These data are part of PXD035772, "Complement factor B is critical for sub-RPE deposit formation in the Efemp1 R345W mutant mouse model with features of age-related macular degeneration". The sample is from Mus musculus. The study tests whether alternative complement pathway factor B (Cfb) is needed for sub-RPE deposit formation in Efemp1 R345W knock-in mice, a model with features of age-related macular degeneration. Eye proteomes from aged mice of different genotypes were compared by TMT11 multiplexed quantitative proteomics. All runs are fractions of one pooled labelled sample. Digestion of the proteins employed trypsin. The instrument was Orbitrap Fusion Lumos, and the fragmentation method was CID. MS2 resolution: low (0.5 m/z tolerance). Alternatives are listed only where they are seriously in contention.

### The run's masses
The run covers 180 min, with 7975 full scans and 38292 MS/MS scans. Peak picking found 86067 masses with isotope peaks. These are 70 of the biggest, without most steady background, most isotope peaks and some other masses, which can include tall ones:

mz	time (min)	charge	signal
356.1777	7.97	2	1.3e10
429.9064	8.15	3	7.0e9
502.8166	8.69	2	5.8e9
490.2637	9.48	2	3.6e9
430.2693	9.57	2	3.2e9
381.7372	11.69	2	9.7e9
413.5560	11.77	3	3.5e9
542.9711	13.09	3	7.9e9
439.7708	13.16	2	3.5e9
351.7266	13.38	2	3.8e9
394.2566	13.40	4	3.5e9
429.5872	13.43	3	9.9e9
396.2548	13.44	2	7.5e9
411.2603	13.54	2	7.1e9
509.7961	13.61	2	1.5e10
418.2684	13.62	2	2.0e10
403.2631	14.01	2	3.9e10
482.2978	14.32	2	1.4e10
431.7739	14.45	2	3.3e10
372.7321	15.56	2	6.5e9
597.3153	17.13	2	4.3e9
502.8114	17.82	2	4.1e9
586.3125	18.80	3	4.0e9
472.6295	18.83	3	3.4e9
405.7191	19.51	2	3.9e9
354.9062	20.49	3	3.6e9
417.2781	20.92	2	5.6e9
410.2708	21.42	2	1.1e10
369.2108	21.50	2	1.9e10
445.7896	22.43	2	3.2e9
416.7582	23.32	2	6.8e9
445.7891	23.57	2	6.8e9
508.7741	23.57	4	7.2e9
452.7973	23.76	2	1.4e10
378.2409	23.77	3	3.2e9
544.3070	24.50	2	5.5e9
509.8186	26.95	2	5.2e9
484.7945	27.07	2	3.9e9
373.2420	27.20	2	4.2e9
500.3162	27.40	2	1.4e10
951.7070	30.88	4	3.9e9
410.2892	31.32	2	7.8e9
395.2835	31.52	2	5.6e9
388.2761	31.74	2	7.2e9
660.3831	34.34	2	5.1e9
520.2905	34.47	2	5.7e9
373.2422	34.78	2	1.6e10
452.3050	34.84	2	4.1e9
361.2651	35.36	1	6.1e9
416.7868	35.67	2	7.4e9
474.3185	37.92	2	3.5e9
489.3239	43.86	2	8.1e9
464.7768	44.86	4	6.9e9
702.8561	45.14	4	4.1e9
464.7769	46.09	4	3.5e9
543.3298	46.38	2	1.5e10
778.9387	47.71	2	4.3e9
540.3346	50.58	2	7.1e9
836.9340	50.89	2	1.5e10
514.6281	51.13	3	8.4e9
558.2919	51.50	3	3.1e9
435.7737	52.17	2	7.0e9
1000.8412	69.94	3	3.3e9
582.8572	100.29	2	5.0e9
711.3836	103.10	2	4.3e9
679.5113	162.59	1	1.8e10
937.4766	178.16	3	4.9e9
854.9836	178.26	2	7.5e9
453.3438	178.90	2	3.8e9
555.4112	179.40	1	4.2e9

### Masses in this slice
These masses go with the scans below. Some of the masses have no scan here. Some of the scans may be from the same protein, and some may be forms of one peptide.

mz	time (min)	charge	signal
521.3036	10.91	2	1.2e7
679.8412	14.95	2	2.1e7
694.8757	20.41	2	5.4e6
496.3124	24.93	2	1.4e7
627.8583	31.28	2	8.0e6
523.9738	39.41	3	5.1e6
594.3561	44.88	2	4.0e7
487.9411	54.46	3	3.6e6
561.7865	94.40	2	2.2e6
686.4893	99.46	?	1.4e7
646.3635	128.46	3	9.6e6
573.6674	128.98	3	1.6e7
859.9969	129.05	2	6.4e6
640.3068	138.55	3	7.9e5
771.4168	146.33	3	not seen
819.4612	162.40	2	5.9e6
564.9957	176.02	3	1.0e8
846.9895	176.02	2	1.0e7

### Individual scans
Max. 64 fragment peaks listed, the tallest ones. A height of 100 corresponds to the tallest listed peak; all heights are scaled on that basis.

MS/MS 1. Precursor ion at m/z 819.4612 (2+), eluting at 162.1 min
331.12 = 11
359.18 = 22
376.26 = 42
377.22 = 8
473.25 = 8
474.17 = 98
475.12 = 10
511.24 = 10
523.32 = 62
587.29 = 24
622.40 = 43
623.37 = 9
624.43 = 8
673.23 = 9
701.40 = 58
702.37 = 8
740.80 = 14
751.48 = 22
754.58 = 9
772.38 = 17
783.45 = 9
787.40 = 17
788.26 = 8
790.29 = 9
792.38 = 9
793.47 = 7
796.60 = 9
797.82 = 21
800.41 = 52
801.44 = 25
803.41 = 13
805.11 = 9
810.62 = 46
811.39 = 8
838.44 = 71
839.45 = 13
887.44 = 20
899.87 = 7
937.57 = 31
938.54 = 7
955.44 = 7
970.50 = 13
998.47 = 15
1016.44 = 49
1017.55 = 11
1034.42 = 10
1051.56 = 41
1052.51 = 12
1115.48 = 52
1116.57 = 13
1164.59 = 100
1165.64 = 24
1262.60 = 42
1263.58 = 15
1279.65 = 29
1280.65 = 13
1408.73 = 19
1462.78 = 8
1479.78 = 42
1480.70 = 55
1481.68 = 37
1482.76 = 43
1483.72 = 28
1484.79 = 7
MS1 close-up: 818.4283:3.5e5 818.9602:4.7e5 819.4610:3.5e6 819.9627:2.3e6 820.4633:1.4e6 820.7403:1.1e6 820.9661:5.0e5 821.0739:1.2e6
Peptide call: (+229.16)-EDLNVSEVFK(+229.16)
Chance of being right: 99%
Not ruled out: none in contention
Source protein: Ras-related protein Rab-23 (Rab23, P35288)
Fragment ions: 376.26 y1, 523.32 y2, 622.40 y3, 751.48 y4, 838.44 y5, 937.57 y6, 1051.56 y7, 1164.59 y8, 1279.65 y9, 359.18 b1, 474.17 b2, 587.29 b3, 701.40 b4, 800.41 b5, 887.44 b6, 1016.44 b7, 1115.48 b8, 1262.60 b9, 783.45 b5-NH3, 998.47 b7-H2O, 331.12 a1, 772.38 a5, 810.62 precursor-H2O++, 377.22 y1 M+1, 475.12 b2 M+1, 623.37 y3 M+1, 702.37 b4 M+1, 801.44 b5 M+1, 839.45 y5 M+1, 938.54 y6 M+1, 1017.55 b7 M+1, 1052.51 y7 M+1, 1116.57 b8 M+1, 1165.64 y8 M+1, 1263.58 b9 M+1, 1280.65 y9 M+1

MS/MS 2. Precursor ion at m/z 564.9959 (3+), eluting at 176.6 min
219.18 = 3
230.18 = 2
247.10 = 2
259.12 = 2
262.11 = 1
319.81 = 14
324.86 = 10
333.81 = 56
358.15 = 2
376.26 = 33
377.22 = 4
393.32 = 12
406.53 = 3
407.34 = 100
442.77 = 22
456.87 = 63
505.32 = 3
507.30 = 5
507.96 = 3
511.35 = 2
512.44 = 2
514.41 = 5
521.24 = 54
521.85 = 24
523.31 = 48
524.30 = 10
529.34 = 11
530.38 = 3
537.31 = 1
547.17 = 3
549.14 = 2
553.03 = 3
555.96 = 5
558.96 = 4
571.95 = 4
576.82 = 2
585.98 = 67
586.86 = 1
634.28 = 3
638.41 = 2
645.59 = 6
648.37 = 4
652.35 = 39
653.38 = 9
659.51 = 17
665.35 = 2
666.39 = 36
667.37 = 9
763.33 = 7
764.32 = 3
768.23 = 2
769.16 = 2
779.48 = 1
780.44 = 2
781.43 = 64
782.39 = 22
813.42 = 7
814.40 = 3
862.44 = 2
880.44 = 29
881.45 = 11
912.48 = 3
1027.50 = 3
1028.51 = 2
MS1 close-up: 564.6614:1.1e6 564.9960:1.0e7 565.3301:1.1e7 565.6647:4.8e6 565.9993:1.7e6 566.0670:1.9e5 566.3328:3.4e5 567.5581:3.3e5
Peptide call: (+229.16)-LVSHFVEEFK(+229.16)
Chance of being right: 99%
Not ruled out: none in contention
Source protein: Heat shock 70 kDa protein 1A (Hspa1a, Q61696) (or a close relative)
Fragment ions: 376.26 y1, 523.31 y2, 652.35 y3, 781.43 y4, 880.44 y5, 1027.50 y6, 514.41 y6++, 529.34 b3, 666.39 b4, 333.81 b4++, 813.42 b5, 407.34 b5++, 912.48 b6, 456.87 b6++, 521.24 b7++, 585.98 b8++, 659.51 b9++, 634.28 y3-H2O, 763.33 y4-H2O, 648.37 b4-H2O, 324.86 b4-H2O++, 638.41 a4, 377.22 y1 M+1, 524.30 y2 M+1, 530.38 b3 M+1, 653.38 y3 M+1, 667.37 b4 M+1, 764.32 y4-H2O M+1, 782.39 y4 M+1, 814.40 b5 M+1, 881.45 y5 M+1, 1028.51 y6 M+1

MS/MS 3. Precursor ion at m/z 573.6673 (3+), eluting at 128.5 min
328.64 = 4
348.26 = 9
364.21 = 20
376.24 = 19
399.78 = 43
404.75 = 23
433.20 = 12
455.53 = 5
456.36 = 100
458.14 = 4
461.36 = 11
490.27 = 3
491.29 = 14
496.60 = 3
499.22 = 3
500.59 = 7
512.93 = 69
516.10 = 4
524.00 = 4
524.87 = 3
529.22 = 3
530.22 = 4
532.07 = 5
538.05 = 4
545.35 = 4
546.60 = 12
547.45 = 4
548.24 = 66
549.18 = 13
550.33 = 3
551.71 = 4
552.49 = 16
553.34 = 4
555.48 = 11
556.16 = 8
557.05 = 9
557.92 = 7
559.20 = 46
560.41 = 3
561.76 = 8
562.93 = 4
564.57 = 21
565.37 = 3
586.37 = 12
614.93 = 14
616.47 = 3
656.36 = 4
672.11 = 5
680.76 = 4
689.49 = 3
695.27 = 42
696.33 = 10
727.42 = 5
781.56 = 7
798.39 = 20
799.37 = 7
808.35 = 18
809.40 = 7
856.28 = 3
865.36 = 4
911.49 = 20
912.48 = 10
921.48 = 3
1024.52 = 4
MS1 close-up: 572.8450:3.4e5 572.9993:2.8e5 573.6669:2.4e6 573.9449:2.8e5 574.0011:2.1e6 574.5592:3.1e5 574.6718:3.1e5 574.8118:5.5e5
Peptide call: (+229.16)-GAAVQAAILM(+15.99)GDK(+229.16)
Chance of being right: 99%
Not ruled out: none in contention
Source protein: Heat shock 70 kDa protein 1A (Hspa1a, Q61696) (or a close relative)
Fragment ions: 376.24 y1, 491.29 y2, 548.24 y3, 695.27 y4, 348.26 y4++, 808.35 y5, 404.75 y5++, 921.48 y6, 461.36 y6++, 656.36 b5, 727.42 b6, 364.21 b6++, 798.39 b7, 399.78 b7++, 911.49 b8, 456.36 b8++, 1024.52 b9, 512.93 b9++, 586.37 b10++, 614.93 b11++, 530.22 y3-H2O, 549.18 y3 M+1, 696.33 y4 M+1, 799.37 b7 M+1, 809.40 y5 M+1, 912.48 b8 M+1

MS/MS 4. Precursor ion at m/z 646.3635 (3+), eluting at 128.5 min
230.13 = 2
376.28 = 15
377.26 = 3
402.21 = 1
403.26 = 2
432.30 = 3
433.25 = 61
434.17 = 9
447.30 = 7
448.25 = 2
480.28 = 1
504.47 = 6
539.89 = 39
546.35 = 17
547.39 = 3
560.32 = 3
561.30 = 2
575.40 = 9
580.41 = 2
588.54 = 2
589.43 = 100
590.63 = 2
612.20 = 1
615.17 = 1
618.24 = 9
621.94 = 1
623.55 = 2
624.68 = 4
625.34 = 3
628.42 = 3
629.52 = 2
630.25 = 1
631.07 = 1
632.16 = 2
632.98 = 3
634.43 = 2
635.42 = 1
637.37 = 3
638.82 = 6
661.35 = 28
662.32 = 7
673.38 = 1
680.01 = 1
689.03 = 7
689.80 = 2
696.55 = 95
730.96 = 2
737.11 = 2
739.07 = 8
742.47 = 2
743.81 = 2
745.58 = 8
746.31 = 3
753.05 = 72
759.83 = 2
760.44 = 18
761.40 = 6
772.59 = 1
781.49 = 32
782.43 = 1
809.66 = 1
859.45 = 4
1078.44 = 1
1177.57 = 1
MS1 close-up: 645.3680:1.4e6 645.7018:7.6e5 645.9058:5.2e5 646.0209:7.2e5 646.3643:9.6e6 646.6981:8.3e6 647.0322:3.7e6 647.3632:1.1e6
Peptide call: (+229.16)-LHGPDEEAVVDLGK(+229.16)
Chance of being right: 99%
Not ruled out: none in contention
Source protein: Anion exchange protein (Slc4a7, A0A286YDK8)
Fragment ions: 376.28 y1, 433.25 y2, 546.35 y3, 661.35 y4, 760.44 y5, 859.45 y6, 504.47 b7++, 539.89 b8++, 1177.57 b9, 589.43 b9++, 638.82 b10++, 696.55 b11++, 753.05 b12++, 781.49 b13++, 580.41 b9-H2O++, 377.26 y1 M+1, 434.17 y2 M+1, 547.39 y3 M+1, 662.32 y4 M+1, 761.40 y5 M+1

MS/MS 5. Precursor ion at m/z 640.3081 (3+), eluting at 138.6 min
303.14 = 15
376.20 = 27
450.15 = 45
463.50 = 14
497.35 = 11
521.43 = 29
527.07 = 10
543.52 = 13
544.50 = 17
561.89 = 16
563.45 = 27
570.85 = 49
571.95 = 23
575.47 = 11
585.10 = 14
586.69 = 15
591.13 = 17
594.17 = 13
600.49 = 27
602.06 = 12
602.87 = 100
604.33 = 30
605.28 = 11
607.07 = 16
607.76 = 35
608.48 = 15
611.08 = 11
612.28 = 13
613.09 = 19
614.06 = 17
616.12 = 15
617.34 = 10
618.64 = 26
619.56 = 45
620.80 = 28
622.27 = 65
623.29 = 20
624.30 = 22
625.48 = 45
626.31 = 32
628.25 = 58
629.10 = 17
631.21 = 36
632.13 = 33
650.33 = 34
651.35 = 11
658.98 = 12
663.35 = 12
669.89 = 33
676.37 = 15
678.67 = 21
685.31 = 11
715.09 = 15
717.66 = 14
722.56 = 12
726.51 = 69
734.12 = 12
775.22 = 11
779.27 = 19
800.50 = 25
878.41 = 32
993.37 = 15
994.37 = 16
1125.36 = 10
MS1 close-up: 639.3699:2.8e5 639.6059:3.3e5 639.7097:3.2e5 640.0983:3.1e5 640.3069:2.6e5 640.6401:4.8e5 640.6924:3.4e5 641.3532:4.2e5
Peptide call: (+229.16)-LQEDYDM(+15.99)ESLFQR
Chance of being right: 99%
Not ruled out: none in contention
Source protein: Leukocyte elastase inhibitor (Serpinb9, O08797)
Fragment ions: 303.14 y2, 450.15 y3, 563.45 y4, 650.33 y5, 779.27 y6, 521.43 y8++, 602.87 y9++, 600.49 b3, 878.41 b5, 993.37 b6, 497.35 b6++, 570.85 b7++, 678.67 b9++, 561.89 b7-H2O++, 669.89 b9-H2O++, 726.51 b10-H2O++, 651.35 y5 M+1

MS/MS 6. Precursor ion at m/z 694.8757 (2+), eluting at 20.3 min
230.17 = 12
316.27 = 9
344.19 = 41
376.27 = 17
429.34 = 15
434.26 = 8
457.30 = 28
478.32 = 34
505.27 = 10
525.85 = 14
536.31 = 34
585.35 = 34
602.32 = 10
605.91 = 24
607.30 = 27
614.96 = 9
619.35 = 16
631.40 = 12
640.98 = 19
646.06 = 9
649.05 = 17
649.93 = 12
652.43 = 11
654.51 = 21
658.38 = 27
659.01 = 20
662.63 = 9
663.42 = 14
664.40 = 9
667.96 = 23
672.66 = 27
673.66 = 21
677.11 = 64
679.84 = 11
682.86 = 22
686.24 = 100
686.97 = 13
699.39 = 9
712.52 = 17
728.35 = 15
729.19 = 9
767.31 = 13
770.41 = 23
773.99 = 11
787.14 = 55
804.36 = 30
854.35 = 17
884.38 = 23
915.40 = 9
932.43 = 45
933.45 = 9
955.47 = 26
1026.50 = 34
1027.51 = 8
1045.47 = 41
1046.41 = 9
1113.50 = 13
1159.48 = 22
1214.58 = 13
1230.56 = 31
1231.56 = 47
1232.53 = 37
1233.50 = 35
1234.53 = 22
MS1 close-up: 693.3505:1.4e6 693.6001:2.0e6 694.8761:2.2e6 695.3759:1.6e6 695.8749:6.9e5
Peptide call: (+229.16)-NLQNANAASTR
Chance of being right: 99%
Not ruled out: none in contention
Source protein: Interferon-gamma-inducible GTPase 10 (Gm12250, Q0GUM3)
Fragment ions: 434.26 y4, 505.27 y5, 619.35 y6, 804.36 y8, 932.43 y9, 1045.47 y10, 344.19 b1, 457.30 b2, 585.35 b3, 699.39 b4, 770.41 b5, 884.38 b6, 955.47 b7, 1026.50 b8, 1113.50 b9, 1214.58 b10, 915.40 y9-NH3, 316.27 a1, 429.34 a2, 686.24 precursor-H2O++, 933.45 y9 M+1, 1046.41 y10 M+1

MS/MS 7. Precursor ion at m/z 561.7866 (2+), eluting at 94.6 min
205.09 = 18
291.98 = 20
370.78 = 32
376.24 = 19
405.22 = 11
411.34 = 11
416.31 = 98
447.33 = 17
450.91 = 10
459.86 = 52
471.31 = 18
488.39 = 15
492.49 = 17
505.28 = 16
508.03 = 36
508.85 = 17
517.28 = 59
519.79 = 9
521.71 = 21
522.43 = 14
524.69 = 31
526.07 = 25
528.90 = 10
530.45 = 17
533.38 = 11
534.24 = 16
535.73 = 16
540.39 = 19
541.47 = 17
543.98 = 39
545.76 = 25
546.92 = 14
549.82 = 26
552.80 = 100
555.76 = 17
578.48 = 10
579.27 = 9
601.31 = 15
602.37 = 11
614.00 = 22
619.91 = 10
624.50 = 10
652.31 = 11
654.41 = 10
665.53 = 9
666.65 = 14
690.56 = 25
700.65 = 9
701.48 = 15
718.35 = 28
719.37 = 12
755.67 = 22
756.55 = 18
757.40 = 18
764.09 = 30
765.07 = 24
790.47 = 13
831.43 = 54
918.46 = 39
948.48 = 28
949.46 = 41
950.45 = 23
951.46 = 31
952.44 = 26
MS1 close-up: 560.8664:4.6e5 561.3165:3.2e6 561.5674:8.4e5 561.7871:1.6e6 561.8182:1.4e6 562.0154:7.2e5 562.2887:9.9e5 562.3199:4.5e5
Peptide call: (+229.16)-IQSC(+57.02)LSDA
Chance of being right: 60%
Not ruled out: (+229.16)-IQSC(+57.02)ISDA (30%)
The I/L forms fit the peaks equally well.
Source protein: Myotubularin-related protein 5 (Sbf1, Q6ZPE2) (or a close relative)
Fragment ions (first sequence): 205.09 y2, 291.98 y3, 405.22 y4, 652.31 y6, 471.31 b2, 718.35 b4, 831.43 b5, 918.46 b6, 540.39 b3-H2O, 530.45 a3, 552.80 precursor-H2O++, 719.37 b4 M+1

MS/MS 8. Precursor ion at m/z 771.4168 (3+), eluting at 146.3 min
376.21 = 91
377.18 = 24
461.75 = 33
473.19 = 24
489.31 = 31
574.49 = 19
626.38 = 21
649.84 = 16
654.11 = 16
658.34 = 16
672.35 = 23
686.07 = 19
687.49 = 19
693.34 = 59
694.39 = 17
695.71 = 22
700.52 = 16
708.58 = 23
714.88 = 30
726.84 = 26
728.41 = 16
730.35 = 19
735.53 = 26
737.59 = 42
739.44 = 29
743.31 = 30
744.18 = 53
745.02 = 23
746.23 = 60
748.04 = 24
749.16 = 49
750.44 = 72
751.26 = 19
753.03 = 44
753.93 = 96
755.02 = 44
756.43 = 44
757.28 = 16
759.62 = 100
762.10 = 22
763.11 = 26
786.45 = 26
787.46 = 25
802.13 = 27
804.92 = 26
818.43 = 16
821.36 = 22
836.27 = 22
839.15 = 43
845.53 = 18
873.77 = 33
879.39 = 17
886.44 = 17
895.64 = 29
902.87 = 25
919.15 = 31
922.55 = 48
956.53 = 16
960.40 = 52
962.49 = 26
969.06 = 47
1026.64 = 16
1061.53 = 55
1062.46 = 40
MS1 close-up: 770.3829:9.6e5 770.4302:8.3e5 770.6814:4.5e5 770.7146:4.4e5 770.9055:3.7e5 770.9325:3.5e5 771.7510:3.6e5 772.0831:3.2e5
Peptide call: (+229.16)-NLINDYVSNQTQGM(+15.99)IK(+229.16)
Chance of being right: 99%
Not ruled out: none in contention
Source protein: Serine protease inhibitor A3K (Serpina3k, P07759)
Fragment ions: 376.21 y1, 489.31 y2, 693.34 y4, 821.36 y5, 922.55 y6, 461.75 y6++, 626.38 y9++, 962.49 b6, 1061.53 b7, 746.23 b11++, 839.15 b13++, 969.06 b15++, 377.18 y1 M+1, 694.39 y4 M+1, 1062.46 b7 M+1

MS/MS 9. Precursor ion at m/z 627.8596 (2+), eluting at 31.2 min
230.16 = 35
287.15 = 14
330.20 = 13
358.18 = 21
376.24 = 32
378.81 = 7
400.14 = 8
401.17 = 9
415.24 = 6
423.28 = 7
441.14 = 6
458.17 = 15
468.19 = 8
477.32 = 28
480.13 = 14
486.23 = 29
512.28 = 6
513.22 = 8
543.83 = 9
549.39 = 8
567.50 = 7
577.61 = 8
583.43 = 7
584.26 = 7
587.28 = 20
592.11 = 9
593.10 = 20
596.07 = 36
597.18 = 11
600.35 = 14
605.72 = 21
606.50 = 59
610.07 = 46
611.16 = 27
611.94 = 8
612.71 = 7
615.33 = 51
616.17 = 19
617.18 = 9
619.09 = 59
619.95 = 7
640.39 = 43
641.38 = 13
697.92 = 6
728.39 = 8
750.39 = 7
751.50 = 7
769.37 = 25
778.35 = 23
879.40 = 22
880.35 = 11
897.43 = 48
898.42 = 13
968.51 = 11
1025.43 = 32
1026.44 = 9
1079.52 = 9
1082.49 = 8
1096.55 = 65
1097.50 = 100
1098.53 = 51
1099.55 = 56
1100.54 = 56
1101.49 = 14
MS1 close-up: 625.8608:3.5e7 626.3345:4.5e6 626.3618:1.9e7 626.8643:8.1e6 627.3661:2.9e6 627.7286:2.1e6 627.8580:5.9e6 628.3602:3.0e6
Peptide call: (+229.16)-GAQEYTK(+229.16)
Chance of being right: 99%
Not ruled out: none in contention
Source protein: Phosphatidylinositol 4,5-bisphosphate 3-kinase catalytic subunit alpha isoform (Pik3ca, P42337)
Fragment ions: 376.24 y1, 477.32 y2, 640.39 y3, 769.37 y4, 897.43 y5, 968.51 y6, 287.15 b1, 358.18 b2, 486.23 b3, 615.33 b4, 778.35 b5, 879.40 b6, 751.50 y4-H2O, 468.19 b3-H2O, 330.20 a2, 458.17 a3, 587.28 a4, 750.39 a5, 619.09 precursor-H2O++, 616.17 b4 M+1, 641.38 y3 M+1, 880.35 b6 M+1, 898.42 y5 M+1

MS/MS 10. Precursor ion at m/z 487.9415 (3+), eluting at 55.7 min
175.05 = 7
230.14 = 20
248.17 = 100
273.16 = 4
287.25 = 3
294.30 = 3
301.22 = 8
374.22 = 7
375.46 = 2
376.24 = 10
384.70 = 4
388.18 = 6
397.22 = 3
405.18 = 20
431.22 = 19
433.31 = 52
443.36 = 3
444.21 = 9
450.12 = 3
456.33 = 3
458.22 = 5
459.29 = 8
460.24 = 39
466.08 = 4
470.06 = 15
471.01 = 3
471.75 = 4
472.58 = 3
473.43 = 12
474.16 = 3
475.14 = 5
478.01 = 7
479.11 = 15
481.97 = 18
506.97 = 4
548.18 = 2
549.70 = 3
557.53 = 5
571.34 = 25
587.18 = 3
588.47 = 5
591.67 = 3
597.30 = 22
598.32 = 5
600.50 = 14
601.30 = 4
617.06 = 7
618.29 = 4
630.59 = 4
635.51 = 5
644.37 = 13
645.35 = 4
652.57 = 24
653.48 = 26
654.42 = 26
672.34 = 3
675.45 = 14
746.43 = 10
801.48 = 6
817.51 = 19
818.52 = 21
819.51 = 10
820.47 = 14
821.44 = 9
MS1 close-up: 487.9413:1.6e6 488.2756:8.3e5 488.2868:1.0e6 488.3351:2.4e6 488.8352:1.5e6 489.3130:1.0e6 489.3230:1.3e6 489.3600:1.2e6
Peptide call: (+229.16)-K(+229.16)YDFTSSR
Chance of being right: 85%
Not ruled out: none in contention
Source protein: Very-long-chain enoyl-CoA reductase (Tecr, Q9CY27)
Fragment ions: 450.12 y4, 597.30 y5, 433.31 b3++, 506.97 b4++, 557.53 b5++, 644.37 b7++, 481.97 precursor-H2O+++, 598.32 y5 M+1

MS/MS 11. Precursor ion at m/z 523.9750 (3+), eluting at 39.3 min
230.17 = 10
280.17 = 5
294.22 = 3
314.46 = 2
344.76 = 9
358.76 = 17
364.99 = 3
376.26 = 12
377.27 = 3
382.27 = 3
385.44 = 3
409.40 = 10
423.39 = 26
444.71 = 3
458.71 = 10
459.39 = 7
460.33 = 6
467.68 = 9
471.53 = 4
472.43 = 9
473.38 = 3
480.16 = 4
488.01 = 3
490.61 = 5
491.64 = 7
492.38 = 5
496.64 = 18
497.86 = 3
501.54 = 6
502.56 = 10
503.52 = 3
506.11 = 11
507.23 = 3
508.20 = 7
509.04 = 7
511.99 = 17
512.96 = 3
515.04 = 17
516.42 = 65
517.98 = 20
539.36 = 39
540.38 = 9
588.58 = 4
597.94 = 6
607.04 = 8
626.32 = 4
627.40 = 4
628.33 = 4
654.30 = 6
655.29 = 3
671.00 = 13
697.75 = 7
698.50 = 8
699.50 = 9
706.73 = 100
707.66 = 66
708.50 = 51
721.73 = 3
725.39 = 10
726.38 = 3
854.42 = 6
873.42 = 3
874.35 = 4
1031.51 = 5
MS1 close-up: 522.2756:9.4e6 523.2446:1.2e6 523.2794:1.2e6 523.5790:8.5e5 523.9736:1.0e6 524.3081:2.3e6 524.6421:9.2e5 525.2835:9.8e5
Peptide call: (+229.16)-K(+229.16)EEADYK(+229.16)
Chance of being right: 99%
Not ruled out: none in contention
Source protein: Dynein axonemal light chain 4 (Dnal4, Q9DCM4)
Fragment ions: 376.26 y1, 539.36 y2, 654.30 y3, 725.39 y4, 854.42 y5, 492.38 y6++, 358.76 b2++, 423.39 b3++, 458.71 b4++, 1031.51 b5, 516.42 b5++, 597.94 b6++, 698.50 b2-H2O, 699.50 b2-NH3, 517.98 precursor-H2O+++, 377.27 y1 M+1, 540.38 y2 M+1, 655.29 y3 M+1, 726.38 y4 M+1

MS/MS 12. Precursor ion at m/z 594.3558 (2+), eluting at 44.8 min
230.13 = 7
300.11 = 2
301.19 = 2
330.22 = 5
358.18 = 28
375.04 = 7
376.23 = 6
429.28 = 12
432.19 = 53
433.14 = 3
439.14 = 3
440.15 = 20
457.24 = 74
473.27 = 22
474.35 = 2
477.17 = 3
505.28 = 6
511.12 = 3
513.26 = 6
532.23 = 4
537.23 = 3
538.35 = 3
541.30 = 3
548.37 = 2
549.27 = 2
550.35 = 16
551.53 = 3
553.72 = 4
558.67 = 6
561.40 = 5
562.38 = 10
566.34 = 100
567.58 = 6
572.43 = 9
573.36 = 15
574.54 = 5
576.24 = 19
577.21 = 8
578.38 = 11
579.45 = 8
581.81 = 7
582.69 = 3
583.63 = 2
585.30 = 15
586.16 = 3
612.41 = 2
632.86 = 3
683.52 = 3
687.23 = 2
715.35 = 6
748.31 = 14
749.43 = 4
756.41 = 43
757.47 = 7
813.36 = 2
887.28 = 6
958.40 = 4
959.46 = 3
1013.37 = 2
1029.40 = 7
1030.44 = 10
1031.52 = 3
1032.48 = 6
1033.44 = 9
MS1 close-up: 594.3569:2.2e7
Peptide call: (+229.16)-SDPSVPK(+229.16)
Chance of being right: 95%
Not ruled out: none in contention
Source protein: 5-aminolevulinate synthase, non-specific, mitochondrial (Alas1, Q8VC19)
Fragment ions: 473.27 y2, 572.43 y3, 756.41 y5, 432.19 b2, 715.35 b5, 358.18 y1-H2O, 511.12 b3-H2O, 585.30 precursor-H2O++, 433.14 b2 M+1, 474.35 y2 M+1, 757.47 y5 M+1

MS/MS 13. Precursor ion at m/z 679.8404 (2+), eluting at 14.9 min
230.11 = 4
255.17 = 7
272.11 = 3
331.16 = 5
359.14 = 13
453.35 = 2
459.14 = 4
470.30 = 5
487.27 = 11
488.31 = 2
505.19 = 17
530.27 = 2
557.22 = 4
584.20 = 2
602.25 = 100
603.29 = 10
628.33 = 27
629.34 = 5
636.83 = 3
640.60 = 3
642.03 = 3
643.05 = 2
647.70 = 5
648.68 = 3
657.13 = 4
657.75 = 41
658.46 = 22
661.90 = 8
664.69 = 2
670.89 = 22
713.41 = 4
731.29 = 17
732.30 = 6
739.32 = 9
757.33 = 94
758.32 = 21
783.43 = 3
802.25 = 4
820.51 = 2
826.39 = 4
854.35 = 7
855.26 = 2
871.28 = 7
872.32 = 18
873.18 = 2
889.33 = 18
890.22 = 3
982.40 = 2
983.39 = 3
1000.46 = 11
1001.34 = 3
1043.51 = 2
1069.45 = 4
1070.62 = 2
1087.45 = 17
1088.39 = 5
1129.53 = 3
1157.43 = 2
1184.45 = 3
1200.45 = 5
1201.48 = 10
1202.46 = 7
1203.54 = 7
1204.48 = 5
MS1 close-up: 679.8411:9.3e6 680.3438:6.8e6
Peptide call: (+229.16)-EQN(+0.98)EASPTPR
Chance of being right: 99%
Not ruled out: none in contention
Source protein: Tubulointerstitial nephritis antigen-like (Tinagl1, Q99JR5)
Fragment ions: 272.11 y2, 557.22 y5, 628.33 y6, 757.33 y7, 872.32 y8, 1000.46 y9, 359.14 b1, 487.27 b2, 602.25 b3, 731.29 b4, 802.25 b5, 889.33 b6, 1087.45 b8, 1184.45 b9, 255.17 y2-NH3, 739.32 y7-H2O, 854.35 y8-H2O, 982.40 y9-H2O, 983.39 y9-NH3, 584.20 b3-H2O, 713.41 b4-H2O, 871.28 b6-H2O, 1069.45 b8-H2O, 331.16 a1, 459.14 a2, 670.89 precursor-H2O++, 488.31 b2 M+1, 603.29 b3 M+1, 629.34 y6 M+1, 732.30 b4 M+1, 758.32 y7 M+1, 873.18 y8 M+1, 890.22 b6 M+1, 1001.34 y9 M+1, 1070.62 b8-H2O M+1, 1088.39 b8 M+1

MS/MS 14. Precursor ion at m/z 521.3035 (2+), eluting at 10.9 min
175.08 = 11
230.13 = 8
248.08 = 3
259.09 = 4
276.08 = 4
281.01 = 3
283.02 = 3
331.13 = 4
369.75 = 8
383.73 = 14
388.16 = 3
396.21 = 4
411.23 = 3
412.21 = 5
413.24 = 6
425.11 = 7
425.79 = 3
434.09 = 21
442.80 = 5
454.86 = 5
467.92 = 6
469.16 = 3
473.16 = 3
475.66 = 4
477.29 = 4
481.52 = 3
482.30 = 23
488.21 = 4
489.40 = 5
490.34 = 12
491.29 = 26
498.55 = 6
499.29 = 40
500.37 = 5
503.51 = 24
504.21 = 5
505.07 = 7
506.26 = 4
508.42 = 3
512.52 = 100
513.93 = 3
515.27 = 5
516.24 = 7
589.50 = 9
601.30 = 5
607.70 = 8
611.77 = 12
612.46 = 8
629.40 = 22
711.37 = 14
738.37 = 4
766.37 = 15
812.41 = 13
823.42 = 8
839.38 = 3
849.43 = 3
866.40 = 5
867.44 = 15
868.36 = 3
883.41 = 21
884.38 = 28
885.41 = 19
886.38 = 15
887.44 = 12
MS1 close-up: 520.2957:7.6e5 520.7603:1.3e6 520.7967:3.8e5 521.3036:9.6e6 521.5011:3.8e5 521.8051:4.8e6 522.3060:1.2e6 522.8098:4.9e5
Peptide call: (+229.16)-TGQLHTR
Chance of being right: 98%
Not ruled out: none in contention
Source protein: Type IV collagen alpha 6 chain (Col4a6, Q9ESQ1)
Fragment ions: 175.08 y1, 276.08 y2, 413.24 y3, 711.37 y6, 331.13 b1, 388.16 b2, 516.24 b3, 629.40 b4, 766.37 b5, 383.73 b5++, 867.44 b6, 259.09 y2-NH3, 396.21 y3-NH3, 499.29 b3-NH3, 849.43 b6-H2O, 488.21 a3, 738.37 a5, 512.52 precursor-H2O++, 500.37 b3-NH3 M+1, 868.36 b6 M+1

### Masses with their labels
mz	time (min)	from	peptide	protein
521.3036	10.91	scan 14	(+229.16)-TGQLHTR	Col4a6
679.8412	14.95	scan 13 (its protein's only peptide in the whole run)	(+229.16)-EQN(+0.98)EASPTPR	Tinagl1 (rests on one peptide)
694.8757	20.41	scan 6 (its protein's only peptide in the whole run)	(+229.16)-NLQNANAASTR	Gm12250 (rests on one peptide)
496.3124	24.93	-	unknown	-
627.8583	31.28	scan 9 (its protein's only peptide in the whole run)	(+229.16)-GAQEYTK(+229.16)	Pik3ca (rests on one peptide)
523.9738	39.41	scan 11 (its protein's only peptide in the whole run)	(+229.16)-K(+229.16)EEADYK(+229.16)	Dnal4 (rests on one peptide)
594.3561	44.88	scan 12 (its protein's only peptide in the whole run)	(+229.16)-SDPSVPK(+229.16)	Alas1 (rests on one peptide)
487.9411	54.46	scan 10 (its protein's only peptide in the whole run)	(+229.16)-K(+229.16)YDFTSSR	Tecr (rests on one peptide)
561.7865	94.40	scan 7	(+229.16)-IQSC(+57.02)LSDA (I or L uncertain)	Sbf1 (or a close relative)
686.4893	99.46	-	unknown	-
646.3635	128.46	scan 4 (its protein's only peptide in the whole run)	(+229.16)-LHGPDEEAVVDLGK(+229.16)	Slc4a7 (rests on one peptide)
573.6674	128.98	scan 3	(+229.16)-GAAVQAAILM(+15.99)GDK(+229.16)	Hspa1a (or a close relative)
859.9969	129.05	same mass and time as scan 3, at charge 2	(+229.16)-GAAVQAAILM(+15.99)GDK(+229.16)	Hspa1a (or a close relative)
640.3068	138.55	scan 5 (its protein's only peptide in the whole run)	(+229.16)-LQEDYDM(+15.99)ESLFQR	Serpinb9 (rests on one peptide)
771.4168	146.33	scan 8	(+229.16)-NLINDYVSNQTQGM(+15.99)IK(+229.16)	Serpina3k
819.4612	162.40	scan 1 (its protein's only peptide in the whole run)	(+229.16)-EDLNVSEVFK(+229.16)	Rab23 (rests on one peptide)
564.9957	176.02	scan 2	(+229.16)-LVSHFVEEFK(+229.16)	Hspa1a (or a close relative)
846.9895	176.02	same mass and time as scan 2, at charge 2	(+229.16)-LVSHFVEEFK(+229.16)	Hspa1a (or a close relative)

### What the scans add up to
- Scans 2 and 3: 2 peptides of Heat shock 70 kDa protein 1A (Hspa1a, Q61696). These scans cover residues 237-246 and 372-384 of its 641 residues. Each could also come from a close relative.